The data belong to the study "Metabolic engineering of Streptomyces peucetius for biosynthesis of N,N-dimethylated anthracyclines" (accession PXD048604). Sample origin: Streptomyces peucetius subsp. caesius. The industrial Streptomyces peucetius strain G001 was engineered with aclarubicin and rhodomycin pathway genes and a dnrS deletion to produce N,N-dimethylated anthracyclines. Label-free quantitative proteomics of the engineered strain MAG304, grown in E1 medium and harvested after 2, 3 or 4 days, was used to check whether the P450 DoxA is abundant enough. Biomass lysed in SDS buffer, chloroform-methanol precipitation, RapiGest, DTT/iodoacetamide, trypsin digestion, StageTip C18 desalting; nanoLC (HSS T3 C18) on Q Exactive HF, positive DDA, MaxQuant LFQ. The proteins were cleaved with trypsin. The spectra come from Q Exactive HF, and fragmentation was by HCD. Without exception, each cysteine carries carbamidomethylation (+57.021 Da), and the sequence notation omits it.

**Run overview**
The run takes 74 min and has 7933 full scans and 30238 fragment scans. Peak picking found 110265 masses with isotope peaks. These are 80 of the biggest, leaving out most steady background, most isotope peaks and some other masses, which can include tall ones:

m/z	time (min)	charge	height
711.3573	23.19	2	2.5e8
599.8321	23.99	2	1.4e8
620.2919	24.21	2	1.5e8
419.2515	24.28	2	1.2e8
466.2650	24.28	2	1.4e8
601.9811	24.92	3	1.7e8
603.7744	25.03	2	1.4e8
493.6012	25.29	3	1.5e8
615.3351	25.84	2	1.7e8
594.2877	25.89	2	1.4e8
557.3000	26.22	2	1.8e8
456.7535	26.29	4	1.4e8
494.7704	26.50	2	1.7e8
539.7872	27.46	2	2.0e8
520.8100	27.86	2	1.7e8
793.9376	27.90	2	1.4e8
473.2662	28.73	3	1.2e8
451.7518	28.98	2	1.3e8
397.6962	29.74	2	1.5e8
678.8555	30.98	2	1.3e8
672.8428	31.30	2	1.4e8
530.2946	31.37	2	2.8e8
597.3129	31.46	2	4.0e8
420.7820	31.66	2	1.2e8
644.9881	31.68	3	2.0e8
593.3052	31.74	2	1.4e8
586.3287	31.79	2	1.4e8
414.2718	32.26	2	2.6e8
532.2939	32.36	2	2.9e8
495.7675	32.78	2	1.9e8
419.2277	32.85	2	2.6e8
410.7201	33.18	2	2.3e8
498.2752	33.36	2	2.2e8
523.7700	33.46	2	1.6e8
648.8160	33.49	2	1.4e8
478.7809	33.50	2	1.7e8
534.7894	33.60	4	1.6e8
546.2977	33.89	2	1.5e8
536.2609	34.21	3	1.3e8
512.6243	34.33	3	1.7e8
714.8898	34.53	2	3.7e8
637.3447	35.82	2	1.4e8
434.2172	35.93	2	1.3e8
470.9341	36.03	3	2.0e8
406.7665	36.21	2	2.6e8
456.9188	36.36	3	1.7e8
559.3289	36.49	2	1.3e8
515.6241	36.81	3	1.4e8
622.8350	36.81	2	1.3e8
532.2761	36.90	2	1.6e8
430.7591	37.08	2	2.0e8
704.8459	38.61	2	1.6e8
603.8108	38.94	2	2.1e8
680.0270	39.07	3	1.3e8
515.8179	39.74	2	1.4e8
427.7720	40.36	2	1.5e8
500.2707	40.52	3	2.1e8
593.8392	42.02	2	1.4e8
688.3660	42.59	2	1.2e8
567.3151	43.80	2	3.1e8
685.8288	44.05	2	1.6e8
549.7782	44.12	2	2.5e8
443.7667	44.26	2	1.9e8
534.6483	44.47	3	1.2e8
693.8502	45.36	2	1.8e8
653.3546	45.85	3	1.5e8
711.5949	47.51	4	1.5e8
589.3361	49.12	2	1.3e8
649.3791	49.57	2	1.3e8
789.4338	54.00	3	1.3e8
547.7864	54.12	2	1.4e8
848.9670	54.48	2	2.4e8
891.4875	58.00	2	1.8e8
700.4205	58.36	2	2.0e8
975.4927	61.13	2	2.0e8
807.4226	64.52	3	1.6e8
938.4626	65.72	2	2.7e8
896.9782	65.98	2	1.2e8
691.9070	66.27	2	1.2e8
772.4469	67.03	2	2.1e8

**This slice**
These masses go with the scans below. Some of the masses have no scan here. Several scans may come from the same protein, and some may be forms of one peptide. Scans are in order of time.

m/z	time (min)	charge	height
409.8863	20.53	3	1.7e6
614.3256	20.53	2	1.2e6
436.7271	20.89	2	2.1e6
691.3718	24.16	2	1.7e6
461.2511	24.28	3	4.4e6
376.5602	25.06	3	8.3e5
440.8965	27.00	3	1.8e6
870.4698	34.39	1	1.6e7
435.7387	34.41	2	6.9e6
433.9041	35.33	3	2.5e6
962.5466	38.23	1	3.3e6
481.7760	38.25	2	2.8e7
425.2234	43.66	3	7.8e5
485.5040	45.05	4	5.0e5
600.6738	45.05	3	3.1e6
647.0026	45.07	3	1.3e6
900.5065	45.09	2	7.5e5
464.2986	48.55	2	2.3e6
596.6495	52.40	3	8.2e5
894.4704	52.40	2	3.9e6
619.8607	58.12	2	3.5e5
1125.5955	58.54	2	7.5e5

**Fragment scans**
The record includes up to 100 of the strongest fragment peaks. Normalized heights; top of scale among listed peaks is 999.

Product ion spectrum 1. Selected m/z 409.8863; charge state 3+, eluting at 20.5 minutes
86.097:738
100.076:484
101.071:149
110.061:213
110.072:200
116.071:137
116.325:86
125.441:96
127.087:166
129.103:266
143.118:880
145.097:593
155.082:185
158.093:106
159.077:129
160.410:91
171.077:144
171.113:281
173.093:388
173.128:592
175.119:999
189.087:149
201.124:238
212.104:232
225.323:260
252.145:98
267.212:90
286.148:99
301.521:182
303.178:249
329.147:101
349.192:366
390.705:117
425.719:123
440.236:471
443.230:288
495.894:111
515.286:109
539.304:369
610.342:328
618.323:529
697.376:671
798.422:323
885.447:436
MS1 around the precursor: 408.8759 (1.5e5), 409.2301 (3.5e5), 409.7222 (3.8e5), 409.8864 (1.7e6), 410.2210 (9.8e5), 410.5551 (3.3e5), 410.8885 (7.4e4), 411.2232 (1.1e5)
Top candidate: ATGLSTSAVHQR [99%]
Protein: Lrp/AsnC family transcriptional regulator (OGH68_05835, A0ABY6I221)
Ion assignments:
175.119,y1+
143.118,int. GL-CO
86.097,imm. L/I
697.376,y6+
145.097,a2+
173.128,int. LS-CO
440.236,y3+
885.447,y8+
173.093,b2+
539.304,y4+
349.192,y6++
610.342,y5+
798.422,y7+
443.230,y8++
171.113,int. GL
303.178,y2+
201.124,int. LS
212.104,b3-H2O+
110.072,imm. H
155.082,b2-H2O+
101.071,imm. Q
189.087,int. ST
171.077,int. ST-H2O
159.077,int. TG
390.705,y7-H2O++
158.093,y1-NH3+
286.148,y2-NH3+

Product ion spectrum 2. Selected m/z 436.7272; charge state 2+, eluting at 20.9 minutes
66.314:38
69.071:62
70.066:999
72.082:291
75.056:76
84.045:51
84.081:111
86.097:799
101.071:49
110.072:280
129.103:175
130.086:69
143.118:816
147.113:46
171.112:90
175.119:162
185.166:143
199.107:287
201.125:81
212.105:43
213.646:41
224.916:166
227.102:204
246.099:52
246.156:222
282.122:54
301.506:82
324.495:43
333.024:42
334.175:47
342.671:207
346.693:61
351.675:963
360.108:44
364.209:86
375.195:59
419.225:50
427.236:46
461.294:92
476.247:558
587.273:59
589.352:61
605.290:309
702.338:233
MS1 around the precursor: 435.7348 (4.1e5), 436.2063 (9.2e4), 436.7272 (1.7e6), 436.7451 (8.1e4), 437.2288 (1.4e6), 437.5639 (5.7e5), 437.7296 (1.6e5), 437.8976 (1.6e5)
Top candidate: GIPETEAR [99%]
Ion assignments:
70.066,imm. P
351.675,y6++
143.118,a2+
86.097,imm. L/I
476.247,y4+
605.290,y5+
199.107,int. PE-CO
702.338,y6+
246.156,y2+
342.671,y6-H2O++
227.102,int. PE
175.119,y1+
171.112,b2+
375.195,y3+
587.273,y5-H2O+
84.045,imm. E-H2O

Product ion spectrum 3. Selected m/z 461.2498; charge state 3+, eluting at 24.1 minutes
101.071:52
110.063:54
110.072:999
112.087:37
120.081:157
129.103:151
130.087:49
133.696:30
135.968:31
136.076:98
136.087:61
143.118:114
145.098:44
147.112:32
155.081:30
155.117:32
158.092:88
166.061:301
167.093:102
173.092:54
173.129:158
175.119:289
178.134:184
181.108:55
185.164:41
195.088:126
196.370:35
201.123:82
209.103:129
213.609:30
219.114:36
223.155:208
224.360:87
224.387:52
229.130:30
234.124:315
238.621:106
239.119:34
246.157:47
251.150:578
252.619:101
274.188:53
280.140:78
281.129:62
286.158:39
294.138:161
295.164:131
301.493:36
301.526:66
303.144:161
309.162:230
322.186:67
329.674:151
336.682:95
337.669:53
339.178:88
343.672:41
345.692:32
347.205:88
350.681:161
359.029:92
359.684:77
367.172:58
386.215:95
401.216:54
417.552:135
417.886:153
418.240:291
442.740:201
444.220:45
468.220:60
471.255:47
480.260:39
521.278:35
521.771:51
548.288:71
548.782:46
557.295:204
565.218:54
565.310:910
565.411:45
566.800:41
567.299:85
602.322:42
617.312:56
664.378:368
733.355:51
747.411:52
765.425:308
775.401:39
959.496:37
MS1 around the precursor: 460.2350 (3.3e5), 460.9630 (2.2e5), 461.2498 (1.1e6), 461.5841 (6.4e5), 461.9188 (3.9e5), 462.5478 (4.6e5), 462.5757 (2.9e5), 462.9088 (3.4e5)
Top candidate: LHATGHTVFATAR [99%]
Ion assignments:
110.072,imm. H
565.310,y5+
251.150,b2+
664.378,y6+
765.425,y7+
418.240,y4+
175.119,y1+
309.162,b6++
223.155,a2+
557.295,y11-H2O++
442.740,y8-H2O++
350.681,b7-H2O++
173.129,int. TV-CO
120.081,imm. F
209.103,int. HA
195.088,int. GH
167.093,int. GH-CO
347.205,y3+
158.092,y1-NH3+
201.123,int. TV
359.684,b7++
548.288,y5-NH3+
322.186,b3+
367.172,int. HATG
617.312,b6+
181.108,int. HA-CO
401.216,y4-NH3+
173.092,int. AT
747.411,y7-H2O+
521.771,y10-H2O++
471.255,y9-H2O++
246.157,y2+
145.098,int. AT-CO
480.260,b5+
112.087,imm. R-NH3
959.496,y9+
219.114,int. FA
229.130,y2-NH3+
155.081,int. AT-H2O

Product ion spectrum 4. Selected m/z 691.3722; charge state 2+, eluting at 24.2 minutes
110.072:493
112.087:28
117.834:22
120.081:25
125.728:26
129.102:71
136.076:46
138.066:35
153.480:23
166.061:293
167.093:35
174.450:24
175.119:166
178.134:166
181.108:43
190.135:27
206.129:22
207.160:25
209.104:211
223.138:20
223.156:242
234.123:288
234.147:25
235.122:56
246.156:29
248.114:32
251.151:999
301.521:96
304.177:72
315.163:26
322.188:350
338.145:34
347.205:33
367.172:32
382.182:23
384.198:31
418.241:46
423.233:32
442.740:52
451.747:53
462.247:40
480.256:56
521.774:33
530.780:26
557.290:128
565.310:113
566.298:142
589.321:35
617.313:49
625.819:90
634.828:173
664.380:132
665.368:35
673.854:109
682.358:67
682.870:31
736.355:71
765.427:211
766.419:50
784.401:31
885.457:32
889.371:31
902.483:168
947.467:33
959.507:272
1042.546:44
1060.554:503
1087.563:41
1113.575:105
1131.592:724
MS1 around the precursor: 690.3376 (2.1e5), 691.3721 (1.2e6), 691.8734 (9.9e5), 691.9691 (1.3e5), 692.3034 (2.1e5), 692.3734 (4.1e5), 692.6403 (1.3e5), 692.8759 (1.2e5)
Same neutral mass as scan 3, in a different charge state and at about the same time. Shared peaks include that scan's y1+, y2+, y3+, y4+, y5+, y6+, y7+ and y9+.
Top candidate: LHATGHTVFATAR [99%]
Ion assignments:
251.151,b2+
1131.592,y11+
1060.554,y10+
110.072,imm. H
322.188,b3+
959.507,y9+
223.156,a2+
209.104,int. HA
765.427,y7+
634.828,y12++
902.483,y8+
175.119,y1+
566.298,y11++
664.380,y6+
557.290,y11-H2O++
565.310,y5+
1113.575,y11-H2O+
625.819,y12-H2O++
304.177,b3-H2O+
480.256,b5+
451.747,y8++
442.740,y8-H2O++
617.313,b6+
418.241,y4+
1042.546,y10-H2O+
181.108,int. HA-CO
462.247,b5-H2O+
589.321,a6+
521.774,y10-H2O++
347.205,y3+
423.233,b4+
885.457,y8-NH3+
367.172,int. HATG
246.156,y2+
112.087,imm. R-NH3
530.780,y10++
120.081,imm. F

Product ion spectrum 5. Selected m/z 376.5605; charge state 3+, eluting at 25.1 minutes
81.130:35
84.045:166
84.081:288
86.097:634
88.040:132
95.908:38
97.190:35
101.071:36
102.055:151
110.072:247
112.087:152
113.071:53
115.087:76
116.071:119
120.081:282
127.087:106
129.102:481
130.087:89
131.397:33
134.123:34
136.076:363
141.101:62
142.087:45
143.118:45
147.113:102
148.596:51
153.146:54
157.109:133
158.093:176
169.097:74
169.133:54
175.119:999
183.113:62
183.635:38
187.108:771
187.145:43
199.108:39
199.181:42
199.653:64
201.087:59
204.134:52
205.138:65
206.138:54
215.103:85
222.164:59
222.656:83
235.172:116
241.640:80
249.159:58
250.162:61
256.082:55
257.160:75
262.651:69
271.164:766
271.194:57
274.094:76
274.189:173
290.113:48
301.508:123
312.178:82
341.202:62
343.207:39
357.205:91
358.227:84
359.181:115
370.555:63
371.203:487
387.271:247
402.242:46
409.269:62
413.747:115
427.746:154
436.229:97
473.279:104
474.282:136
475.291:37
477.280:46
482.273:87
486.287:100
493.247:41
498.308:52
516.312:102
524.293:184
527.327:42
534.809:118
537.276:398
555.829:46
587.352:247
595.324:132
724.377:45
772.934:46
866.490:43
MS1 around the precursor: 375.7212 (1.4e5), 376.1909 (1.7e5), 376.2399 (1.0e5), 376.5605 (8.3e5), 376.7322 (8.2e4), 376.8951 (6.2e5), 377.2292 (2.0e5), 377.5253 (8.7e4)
Top candidate: RRLDAELVR [99%]
Protein: TlyA family RNA methyltransferase (OGH68_07705, A0ABY6I305)
Ion assignments:
175.119,y1+
271.164,b4++
86.097,imm. L/I
371.203,b6++
387.271,y3+
587.352,y5+
524.293,b4-NH3+
158.093,y1-NH3+
274.189,y2+
84.045,imm. E-H2O
427.746,b7++
112.087,imm. R-NH3
102.055,imm. E
157.109,b2++
595.324,b5-NH3+
88.040,imm. D
516.312,y4+
486.287,y8++
257.160,y2-NH3+
262.651,b4-NH3++
205.138,b3-NH3++
370.555,p-H2O+++
409.269,b3-NH3+
201.087,int. AE
498.308,y4-H2O+
148.596,b2-NH3++
477.280,b8++
724.377,b6-NH3+

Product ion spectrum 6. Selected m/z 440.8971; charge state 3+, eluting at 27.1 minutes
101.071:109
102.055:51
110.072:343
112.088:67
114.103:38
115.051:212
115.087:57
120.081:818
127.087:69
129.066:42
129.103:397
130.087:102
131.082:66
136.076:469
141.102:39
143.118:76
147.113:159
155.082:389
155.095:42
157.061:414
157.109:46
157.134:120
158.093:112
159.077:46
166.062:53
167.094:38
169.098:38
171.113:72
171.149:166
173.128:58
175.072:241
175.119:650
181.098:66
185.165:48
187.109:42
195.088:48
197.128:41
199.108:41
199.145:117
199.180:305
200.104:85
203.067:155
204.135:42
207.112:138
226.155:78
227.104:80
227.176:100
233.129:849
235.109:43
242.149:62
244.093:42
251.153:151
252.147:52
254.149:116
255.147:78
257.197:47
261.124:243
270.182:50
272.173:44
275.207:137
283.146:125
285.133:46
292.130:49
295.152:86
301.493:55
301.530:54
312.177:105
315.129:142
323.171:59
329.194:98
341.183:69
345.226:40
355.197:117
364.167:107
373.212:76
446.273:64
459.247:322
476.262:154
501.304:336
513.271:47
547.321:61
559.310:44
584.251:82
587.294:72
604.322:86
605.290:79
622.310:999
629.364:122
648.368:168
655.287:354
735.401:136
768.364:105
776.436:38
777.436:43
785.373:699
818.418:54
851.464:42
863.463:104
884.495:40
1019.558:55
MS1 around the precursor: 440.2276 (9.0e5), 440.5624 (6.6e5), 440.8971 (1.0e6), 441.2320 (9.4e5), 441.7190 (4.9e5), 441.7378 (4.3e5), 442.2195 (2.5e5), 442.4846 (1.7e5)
Top candidate: SDPGVSFGAPEKK picked at isotope +2 [95%]
Ion assignments:
120.081,imm. F
129.103,y1-H2O+
501.304,y4+
175.072,a2+
147.113,y1+
203.067,b2+
251.153,y4++
275.207,y2+
629.364,y6+
863.463,y8+
130.087,y1-NH3+
242.149,y4-H2O++
1019.558,y10+
102.055,imm. E
257.197,y2-H2O+
777.436,y7+ 13C
776.436,y7+

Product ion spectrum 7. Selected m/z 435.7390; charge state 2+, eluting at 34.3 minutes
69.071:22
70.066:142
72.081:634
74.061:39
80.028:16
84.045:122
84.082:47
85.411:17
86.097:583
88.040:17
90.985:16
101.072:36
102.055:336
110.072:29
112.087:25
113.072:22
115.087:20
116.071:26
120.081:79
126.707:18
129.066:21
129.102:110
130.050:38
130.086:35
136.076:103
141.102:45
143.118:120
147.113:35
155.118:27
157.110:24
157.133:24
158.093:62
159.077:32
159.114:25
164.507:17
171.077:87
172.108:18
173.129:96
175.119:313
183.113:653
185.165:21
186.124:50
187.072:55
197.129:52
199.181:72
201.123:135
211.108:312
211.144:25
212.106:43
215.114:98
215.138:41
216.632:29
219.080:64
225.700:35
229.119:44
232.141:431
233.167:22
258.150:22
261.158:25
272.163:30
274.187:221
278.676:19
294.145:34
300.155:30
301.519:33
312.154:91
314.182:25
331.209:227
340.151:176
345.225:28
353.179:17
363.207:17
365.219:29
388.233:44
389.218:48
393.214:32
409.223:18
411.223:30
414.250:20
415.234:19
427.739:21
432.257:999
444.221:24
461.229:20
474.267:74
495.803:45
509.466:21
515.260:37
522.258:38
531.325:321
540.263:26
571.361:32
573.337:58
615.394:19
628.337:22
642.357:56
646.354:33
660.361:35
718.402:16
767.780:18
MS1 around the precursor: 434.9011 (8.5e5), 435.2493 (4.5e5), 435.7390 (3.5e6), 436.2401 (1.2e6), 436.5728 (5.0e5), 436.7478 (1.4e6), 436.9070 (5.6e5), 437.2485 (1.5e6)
Top candidate: [Gln->pyro-Glu]-QVEVTVGR [99%]
Ion assignments:
432.257,y4+
183.113,a2+
72.081,imm. V
232.141,y2+
102.055,imm. E
531.325,y5+
175.119,y1+
211.108,b2+
331.209,y3+
340.151,b3+
201.123,int. VT
84.045,a1+
215.114,y2-NH3+
173.129,int. VT-CO
312.154,a3+
158.093,y1-NH3+
642.357,y6-H2O+
229.119,int. VE
74.061,imm. T
522.258,b5-H2O+
101.072,imm. Q
216.632,y4++
540.263,b5+
112.087,imm. R-NH3
314.182,y3-NH3+
157.110,y1-H2O+
414.250,y4-H2O+
415.234,y4-NH3+

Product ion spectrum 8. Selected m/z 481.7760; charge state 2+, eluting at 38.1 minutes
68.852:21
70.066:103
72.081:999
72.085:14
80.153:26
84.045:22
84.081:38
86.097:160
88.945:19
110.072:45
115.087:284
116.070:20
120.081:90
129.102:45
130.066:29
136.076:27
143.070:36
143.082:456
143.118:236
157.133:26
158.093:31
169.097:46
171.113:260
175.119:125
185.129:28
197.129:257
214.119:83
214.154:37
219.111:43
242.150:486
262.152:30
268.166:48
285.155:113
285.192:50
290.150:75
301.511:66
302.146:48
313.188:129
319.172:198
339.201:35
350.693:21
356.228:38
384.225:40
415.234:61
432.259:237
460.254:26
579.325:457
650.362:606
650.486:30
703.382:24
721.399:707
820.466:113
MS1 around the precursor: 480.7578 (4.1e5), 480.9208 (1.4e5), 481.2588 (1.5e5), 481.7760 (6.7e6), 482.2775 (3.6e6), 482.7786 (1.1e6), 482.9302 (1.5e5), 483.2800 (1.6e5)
Top candidate: AAVAAFIGSR [99%]
Ion assignments:
72.081,imm. V
721.399,y7+
650.362,y6+
242.150,b3+
579.325,y5+
143.082,b2+
115.087,a2+
171.113,int. AV
432.259,y4+
143.118,int. AV-CO
319.172,y3+
86.097,imm. L/I
313.188,b4+
175.119,y1+
820.466,y8+
120.081,imm. F
290.150,int. AAF
415.234,y4-NH3+
285.192,a4+
302.146,y3-NH3+
219.111,int. AF
384.225,b5+
356.228,a5+
214.154,a3+
158.093,y1-NH3+
262.152,y2+

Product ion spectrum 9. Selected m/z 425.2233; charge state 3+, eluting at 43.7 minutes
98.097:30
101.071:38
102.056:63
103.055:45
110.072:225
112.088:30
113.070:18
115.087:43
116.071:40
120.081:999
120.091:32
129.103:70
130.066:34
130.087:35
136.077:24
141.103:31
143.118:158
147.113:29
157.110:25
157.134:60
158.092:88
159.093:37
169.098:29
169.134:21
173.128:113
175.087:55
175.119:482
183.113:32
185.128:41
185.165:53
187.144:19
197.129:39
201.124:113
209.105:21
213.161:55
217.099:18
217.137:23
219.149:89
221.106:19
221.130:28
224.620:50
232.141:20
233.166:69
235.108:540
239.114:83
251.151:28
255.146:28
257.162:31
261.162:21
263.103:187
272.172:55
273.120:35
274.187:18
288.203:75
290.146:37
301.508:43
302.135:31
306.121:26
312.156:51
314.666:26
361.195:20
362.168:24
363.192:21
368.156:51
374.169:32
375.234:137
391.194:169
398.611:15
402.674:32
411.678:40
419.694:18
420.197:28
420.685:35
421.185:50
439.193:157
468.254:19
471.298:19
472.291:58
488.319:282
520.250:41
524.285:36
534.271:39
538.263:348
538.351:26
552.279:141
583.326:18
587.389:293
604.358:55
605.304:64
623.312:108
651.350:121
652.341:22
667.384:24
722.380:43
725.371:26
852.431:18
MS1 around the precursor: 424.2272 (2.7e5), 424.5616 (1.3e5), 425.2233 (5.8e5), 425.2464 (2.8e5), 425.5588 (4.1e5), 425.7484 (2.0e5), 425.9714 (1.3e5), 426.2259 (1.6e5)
Top candidate: HTEALALFTDR [99%]
Protein: TIGR03086 family metal-binding protein (OGH68_11235, A0ABY6I5J1)
Ion assignments:
120.081,imm. F
175.119,y1+
538.263,y4+
110.072,imm. H
391.194,y3+
439.193,b4+
552.279,b5+
651.350,y5+
623.312,b6+
158.092,y1-NH3+
239.114,b2+
233.166,int. LF-CO
605.304,b6-H2O+
102.056,imm. E
157.134,int. AL-CO
368.156,b3+
421.185,b4-H2O+
722.380,y6+
185.128,int. AL
520.250,y4-H2O+
534.271,b5-H2O+
290.146,y2+
524.285,a5+
273.120,y2-NH3+
374.169,y3-NH3+
302.135,int. TEA
112.088,imm. R-NH3
157.110,y1-H2O+
261.162,int. LF
221.106,b2-H2O+

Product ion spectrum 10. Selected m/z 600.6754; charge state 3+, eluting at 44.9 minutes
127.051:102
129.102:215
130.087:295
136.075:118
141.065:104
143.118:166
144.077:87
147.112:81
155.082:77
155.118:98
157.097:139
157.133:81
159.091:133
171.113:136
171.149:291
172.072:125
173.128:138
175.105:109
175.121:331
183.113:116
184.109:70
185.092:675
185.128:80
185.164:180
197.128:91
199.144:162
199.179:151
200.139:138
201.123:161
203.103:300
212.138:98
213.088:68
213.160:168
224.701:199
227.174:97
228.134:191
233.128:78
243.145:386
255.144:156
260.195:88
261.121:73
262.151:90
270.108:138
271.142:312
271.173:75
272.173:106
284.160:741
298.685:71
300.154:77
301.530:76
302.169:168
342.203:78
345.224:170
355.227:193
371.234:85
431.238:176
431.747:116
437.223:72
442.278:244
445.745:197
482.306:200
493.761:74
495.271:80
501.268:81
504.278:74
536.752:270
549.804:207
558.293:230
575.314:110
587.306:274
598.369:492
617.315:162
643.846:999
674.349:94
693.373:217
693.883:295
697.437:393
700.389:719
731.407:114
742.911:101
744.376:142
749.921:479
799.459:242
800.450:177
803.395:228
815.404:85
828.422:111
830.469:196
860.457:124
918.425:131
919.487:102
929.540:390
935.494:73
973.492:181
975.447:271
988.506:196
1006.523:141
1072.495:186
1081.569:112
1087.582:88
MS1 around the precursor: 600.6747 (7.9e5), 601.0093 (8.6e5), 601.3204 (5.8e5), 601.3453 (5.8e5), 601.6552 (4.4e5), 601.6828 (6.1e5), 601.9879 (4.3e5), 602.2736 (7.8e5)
Top candidate: TTVVLSTPYEARPPRI [99%]
Protein: Lrp/AsnC family transcriptional regulator (OGH68_05835, A0ABY6I221)
Ion assignments:
643.846,y11++
284.160,b3-H2O+
700.389,y12++
185.092,b2-H2O+
749.921,y13++
203.103,b2+
799.459,b8+
549.804,y9++
482.306,y4+
355.227,y6++
302.169,b3+
136.075,imm. Y
1081.569,y9-NH3+
175.105,a2+
271.173,y2-NH3+

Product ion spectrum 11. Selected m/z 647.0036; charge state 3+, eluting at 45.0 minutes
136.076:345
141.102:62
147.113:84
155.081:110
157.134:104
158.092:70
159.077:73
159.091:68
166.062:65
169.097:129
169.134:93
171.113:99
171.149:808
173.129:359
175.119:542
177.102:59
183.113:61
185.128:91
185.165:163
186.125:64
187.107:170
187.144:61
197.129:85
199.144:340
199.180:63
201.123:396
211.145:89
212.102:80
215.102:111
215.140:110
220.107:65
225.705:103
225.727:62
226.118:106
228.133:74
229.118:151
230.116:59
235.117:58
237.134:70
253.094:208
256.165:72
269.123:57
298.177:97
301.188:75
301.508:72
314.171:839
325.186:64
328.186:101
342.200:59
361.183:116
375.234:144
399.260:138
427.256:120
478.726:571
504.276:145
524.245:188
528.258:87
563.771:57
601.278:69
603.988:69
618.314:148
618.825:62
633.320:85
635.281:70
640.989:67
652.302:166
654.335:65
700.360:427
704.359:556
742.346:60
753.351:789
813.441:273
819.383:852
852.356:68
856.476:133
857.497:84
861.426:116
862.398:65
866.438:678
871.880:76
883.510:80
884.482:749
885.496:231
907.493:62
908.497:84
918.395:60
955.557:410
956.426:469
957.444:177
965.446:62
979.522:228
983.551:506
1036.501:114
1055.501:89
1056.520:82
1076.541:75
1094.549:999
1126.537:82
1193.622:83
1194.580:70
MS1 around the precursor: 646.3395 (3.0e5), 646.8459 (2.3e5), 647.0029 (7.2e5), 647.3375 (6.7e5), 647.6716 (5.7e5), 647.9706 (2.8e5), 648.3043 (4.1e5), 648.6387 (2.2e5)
Top candidate: ERLTAELAVHDAEESLR [99%]
Ion assignments:
819.383,y7+
884.482,b8+
478.726,y8++
704.359,y6+
175.119,y1+
983.551,b9+
956.426,y8+
700.360,b6+
955.557,a9+
813.441,b7+
618.314,b11++
504.276,y4+
375.234,y3+
1055.501,y9+
528.258,y9++
633.320,y5+
1126.537,y10+
158.092,y1-NH3+
603.988,y16+++
640.989,p-H2O+++
563.771,y10++
269.123,b2-NH3+
Apparently also in the isolation window: VVDILTQYGER/2 at m/z 646.85, with b2+ 199.144, b3+ 314.171, y3+ 361.183, b4+ 427.256, y4+ 524.245, y5+ 652.302, y6+ 753.351, y7+ 866.438, y8+ 979.522, y9+ 1094.549

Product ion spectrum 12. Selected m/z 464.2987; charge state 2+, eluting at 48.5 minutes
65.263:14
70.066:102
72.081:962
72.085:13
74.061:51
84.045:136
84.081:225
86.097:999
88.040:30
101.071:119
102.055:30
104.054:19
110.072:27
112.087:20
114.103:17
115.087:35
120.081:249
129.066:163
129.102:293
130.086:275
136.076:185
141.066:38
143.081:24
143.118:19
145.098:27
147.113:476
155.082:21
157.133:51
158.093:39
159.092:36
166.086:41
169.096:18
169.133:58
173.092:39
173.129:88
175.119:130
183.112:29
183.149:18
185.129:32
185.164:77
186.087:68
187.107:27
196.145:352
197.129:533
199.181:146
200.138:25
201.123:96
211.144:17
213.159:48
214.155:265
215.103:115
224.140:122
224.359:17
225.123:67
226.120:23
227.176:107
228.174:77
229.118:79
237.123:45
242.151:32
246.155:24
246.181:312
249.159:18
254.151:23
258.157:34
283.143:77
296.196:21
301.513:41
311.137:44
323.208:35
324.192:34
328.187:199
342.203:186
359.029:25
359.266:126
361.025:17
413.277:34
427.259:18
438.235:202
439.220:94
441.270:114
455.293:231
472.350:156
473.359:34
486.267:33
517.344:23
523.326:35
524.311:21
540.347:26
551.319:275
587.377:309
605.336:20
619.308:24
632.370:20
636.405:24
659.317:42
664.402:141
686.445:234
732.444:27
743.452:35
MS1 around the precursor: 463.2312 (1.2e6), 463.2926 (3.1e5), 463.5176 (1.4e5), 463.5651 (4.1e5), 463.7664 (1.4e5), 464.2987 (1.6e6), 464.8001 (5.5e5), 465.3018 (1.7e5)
Top candidate: QIVDLLVK [99%]
Protein: Lrp/AsnC family transcriptional regulator (OGH68_05835, A0ABY6I221)
Ion assignments:
86.097,imm. L/I
72.081,imm. V
147.113,y1+
246.181,y2+
587.377,y5+
129.102,y1-H2O+
551.319,b5-H2O+
130.086,y1-NH3+
214.155,a2+
686.445,y6+
455.293,p-H2O++
84.081,imm. K-NH3
438.235,b4-H2O+
328.187,int. IVD
342.203,int. DLL
472.350,y4+
199.181,int. LL-CO
664.402,b6-H2O+
84.045,imm. Q-NH3
359.266,y3+
224.140,b2-H2O+
101.071,a1+
215.103,int. VD
441.270,int. IVDL
227.176,int. LL
201.123,int. DL-CO
439.220,b4-NH3+
229.118,int. DL
185.164,int. IV-CO
225.123,b2-NH3+
213.159,int. IV
323.208,b3-H2O+
324.192,b3-NH3+
242.151,b2+
88.040,imm. D
187.107,int. VD-CO

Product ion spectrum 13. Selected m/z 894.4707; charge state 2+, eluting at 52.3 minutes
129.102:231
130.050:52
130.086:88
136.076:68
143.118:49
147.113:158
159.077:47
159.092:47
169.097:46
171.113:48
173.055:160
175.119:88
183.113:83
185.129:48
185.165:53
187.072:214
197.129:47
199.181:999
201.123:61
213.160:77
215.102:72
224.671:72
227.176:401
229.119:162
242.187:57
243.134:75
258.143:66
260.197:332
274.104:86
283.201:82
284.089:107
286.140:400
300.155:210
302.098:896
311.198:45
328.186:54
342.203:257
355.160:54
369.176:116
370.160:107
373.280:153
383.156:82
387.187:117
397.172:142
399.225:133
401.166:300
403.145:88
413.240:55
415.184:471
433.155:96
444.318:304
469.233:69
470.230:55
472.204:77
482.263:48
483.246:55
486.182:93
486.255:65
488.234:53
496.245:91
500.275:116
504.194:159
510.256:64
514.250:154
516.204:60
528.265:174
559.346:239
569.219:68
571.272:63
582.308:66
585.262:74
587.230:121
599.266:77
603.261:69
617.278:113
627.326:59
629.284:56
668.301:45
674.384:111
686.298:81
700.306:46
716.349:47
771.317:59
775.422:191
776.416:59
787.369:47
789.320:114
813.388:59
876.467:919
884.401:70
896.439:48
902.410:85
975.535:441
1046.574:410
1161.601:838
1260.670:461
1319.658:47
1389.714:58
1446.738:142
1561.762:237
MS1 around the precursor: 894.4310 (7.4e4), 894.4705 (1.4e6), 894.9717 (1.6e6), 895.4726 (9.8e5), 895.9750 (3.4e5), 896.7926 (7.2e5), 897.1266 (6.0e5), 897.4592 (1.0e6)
Top candidate: LLDGEVDAVTTDDAILK [99%]
Ion assignments:
199.181,a2+
876.467,y8+
302.098,int. DGE
1161.601,y11+
415.184,int. LDGE
1260.670,y12+
975.535,y9+
1046.574,y10+
227.176,b2+
286.140,int. LDG
260.197,y2+
444.318,y4+
401.166,int. DGEV
342.203,b3+
559.346,y5+
1561.762,y15+
129.102,y1-H2O+
187.072,int. GE
300.155,int. DAI
775.422,y7+
528.265,b5+
229.119,int. LD
173.055,int. DG
147.113,y1+
373.280,y3+
1446.738,y14+
399.225,b4+
387.187,int. DAVT
500.275,a5+
284.089,int. DGE-H2O
433.155,int. TTDD
403.145,int. TDDA
130.086,y1-NH3+
183.113,int. VT-H2O
215.102,int. VD
510.256,b5-H2O+
201.123,int. VT
1389.714,y13+
242.187,y2-H2O+
413.240,int. DAIL
143.118,int. AV-CO
171.113,int. AV
185.129,int. AI
159.077,int. GE-CO

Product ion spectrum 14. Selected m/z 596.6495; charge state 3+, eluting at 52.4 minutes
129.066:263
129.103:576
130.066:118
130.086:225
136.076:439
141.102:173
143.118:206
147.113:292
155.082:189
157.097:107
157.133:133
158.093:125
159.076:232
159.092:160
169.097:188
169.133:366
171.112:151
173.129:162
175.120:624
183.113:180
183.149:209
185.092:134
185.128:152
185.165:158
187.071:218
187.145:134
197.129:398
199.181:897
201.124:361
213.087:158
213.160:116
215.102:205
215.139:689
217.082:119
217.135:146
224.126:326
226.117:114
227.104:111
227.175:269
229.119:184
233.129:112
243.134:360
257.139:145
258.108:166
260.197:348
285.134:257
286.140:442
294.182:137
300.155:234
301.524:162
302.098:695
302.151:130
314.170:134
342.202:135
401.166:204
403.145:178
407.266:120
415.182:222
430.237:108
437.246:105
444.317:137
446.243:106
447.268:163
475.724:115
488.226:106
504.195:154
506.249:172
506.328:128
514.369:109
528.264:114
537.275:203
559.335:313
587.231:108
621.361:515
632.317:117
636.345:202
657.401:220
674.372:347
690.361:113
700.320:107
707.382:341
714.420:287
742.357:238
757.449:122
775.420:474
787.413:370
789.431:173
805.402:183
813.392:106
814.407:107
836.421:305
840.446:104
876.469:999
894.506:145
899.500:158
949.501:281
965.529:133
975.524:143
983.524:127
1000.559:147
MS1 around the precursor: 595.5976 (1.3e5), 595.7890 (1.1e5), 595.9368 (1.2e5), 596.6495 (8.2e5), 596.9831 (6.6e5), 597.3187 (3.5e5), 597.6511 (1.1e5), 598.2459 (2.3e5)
Same neutral mass as scan 13, in a different charge state and at about the same time. Shared peaks include scan 13's b5+, y1+, y2+, y4+, y5+, y7+, y8+ and y9+.
Top candidate: LLDGEVDAVTTDDAILK [99%]
Ion assignments:
876.469,y8+
199.181,a2+
302.098,int. DGE
129.103,y1-H2O+
775.420,y7+
286.140,int. LDG
260.197,y2+
674.372,y6+
559.335,y5+
147.113,y1+
227.175,b2+
742.357,b7+
300.155,int. DAI
130.086,y1-NH3+
415.182,int. LDGE
401.166,int. DGEV
403.145,int. TDDA
975.524,y9+
444.317,y4+
342.202,b3+
187.145,y3++
528.264,b5+
813.392,b8+

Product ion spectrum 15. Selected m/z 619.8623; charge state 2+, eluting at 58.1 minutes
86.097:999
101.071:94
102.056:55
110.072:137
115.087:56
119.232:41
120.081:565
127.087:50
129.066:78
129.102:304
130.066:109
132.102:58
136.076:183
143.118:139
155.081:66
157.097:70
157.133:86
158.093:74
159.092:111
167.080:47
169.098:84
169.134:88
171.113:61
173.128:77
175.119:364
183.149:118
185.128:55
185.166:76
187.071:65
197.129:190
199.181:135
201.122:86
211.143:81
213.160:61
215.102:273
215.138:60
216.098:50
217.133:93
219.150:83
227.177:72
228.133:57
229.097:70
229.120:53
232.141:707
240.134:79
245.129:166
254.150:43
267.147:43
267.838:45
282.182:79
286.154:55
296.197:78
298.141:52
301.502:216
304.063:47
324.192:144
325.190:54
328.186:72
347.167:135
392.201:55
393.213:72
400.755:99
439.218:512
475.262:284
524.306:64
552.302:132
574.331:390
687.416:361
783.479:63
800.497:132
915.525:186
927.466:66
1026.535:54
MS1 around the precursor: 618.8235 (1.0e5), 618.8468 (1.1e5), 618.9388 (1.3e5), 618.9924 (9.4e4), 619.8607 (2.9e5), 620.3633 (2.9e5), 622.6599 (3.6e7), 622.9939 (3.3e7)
Top candidate: [Gln->pyro-Glu]-QIVDLLVKDGR [99%]
Protein: Lrp/AsnC family transcriptional regulator (OGH68_05835, A0ABY6I221)
Ion assignments:
86.097,imm. L/I
232.141,y2+
439.218,b4+
574.331,y5+
175.119,y1+
687.416,y6+
475.262,y4+
215.102,int. VD
197.129,a2+
915.525,y8+
324.192,b3+
199.181,int. LL-CO
347.167,y3+
552.302,b5+
800.497,y7+
400.755,y7++
101.071,imm. Q
201.122,int. DL-CO
296.197,a3+
185.166,int. IV-CO
158.093,y1-NH3+
328.186,int. IVD
227.177,int. LL
524.306,a5+
783.479,y7-NH3+
213.160,int. IV
229.120,int. DL

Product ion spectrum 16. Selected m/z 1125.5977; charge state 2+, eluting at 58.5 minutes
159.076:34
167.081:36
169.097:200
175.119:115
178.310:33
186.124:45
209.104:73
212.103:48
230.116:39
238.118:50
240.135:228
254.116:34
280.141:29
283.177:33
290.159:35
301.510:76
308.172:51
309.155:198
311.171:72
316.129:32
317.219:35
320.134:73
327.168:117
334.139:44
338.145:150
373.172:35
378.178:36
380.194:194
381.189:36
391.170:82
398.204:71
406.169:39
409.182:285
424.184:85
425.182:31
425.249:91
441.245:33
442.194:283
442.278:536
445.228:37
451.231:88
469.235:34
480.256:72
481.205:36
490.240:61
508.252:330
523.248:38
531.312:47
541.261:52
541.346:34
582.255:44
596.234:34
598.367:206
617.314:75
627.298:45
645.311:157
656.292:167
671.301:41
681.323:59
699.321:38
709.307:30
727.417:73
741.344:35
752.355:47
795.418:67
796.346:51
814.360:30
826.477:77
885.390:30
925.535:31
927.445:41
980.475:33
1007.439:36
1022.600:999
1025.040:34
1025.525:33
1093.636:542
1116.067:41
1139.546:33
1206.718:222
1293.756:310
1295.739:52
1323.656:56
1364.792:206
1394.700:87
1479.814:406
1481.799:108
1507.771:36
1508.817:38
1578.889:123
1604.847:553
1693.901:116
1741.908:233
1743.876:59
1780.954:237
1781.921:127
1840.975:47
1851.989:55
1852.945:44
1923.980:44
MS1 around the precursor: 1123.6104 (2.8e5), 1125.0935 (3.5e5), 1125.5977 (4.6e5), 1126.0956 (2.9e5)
Top candidate: ASAPAASDVDASLAPVVEGVPGLR picked at isotope +1 [99%]
Ion assignments:
1022.600,y10+
1093.636,y11+
442.278,y4+
1479.814,y15+
1293.756,y13+
442.194,int. PAASD
1780.954,y18+
240.135,int. APA
1206.718,y12+
598.367,y6+
1364.792,y14+
169.097,int. AP
309.155,b4-H2O+
380.194,b5-H2O+
1578.889,y16+
327.168,b4+
1693.901,y17+
175.119,y1+
425.249,y4-NH3+
451.231,b6-H2O+
826.477,y8+
727.417,y7+
311.171,int. APAA
398.204,b5+
1851.989,y19+
541.261,int. PAASDV
212.103,b3-H2O+
752.355,b9-H2O+
671.301,b8+
230.116,b3+
373.172,int. ASDV
159.076,b2+
469.235,b6+
541.346,y5+
441.245,a6+
925.535,y9+
885.390,b10+

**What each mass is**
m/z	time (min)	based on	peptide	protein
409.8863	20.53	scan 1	ATGLSTSAVHQR	Lrp/AsnC family transcriptional regulator (A0ABY6I221)
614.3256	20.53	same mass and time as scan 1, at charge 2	ATGLSTSAVHQR	Lrp/AsnC family transcriptional regulator (A0ABY6I221)
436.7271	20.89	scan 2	GIPETEAR	-
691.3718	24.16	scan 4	LHATGHTVFATAR	-
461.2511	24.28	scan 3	LHATGHTVFATAR	-
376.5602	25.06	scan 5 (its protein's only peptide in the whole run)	RRLDAELVR	TlyA family RNA methyltransferase (A0ABY6I305) (rests on one peptide)
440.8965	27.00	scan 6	SDPGVSFGAPEKK picked at isotope +2	-
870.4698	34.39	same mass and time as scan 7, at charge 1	[Gln->pyro-Glu]-QVEVTVGR	-
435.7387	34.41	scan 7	[Gln->pyro-Glu]-QVEVTVGR	-
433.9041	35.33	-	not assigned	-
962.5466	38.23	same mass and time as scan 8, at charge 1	AAVAAFIGSR	-
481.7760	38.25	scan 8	AAVAAFIGSR	-
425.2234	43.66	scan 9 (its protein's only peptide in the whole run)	HTEALALFTDR	TIGR03086 family metal-binding protein (A0ABY6I5J1) (rests on one peptide)
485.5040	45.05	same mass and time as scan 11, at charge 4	ERLTAELAVHDAEESLR	-
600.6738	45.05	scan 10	TTVVLSTPYEARPPRI	Lrp/AsnC family transcriptional regulator (A0ABY6I221)
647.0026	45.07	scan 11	ERLTAELAVHDAEESLR	-
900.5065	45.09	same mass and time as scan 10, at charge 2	TTVVLSTPYEARPPRI	Lrp/AsnC family transcriptional regulator (A0ABY6I221)
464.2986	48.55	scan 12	QIVDLLVK	Lrp/AsnC family transcriptional regulator (A0ABY6I221)
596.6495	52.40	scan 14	LLDGEVDAVTTDDAILK	-
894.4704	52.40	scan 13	LLDGEVDAVTTDDAILK	-
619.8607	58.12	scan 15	[Gln->pyro-Glu]-QIVDLLVKDGR	Lrp/AsnC family transcriptional regulator (A0ABY6I221)
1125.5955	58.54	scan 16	ASAPAASDVDASLAPVVEGVPGLR picked at isotope +1	-

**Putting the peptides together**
- Scans 1, 10, 12 and 15: 4 peptides of Lrp/AsnC family transcriptional regulator (OGH68_05835, A0ABY6I221). These scans cover residues 7-17, 26-37 and 131-146 of its 146 residues.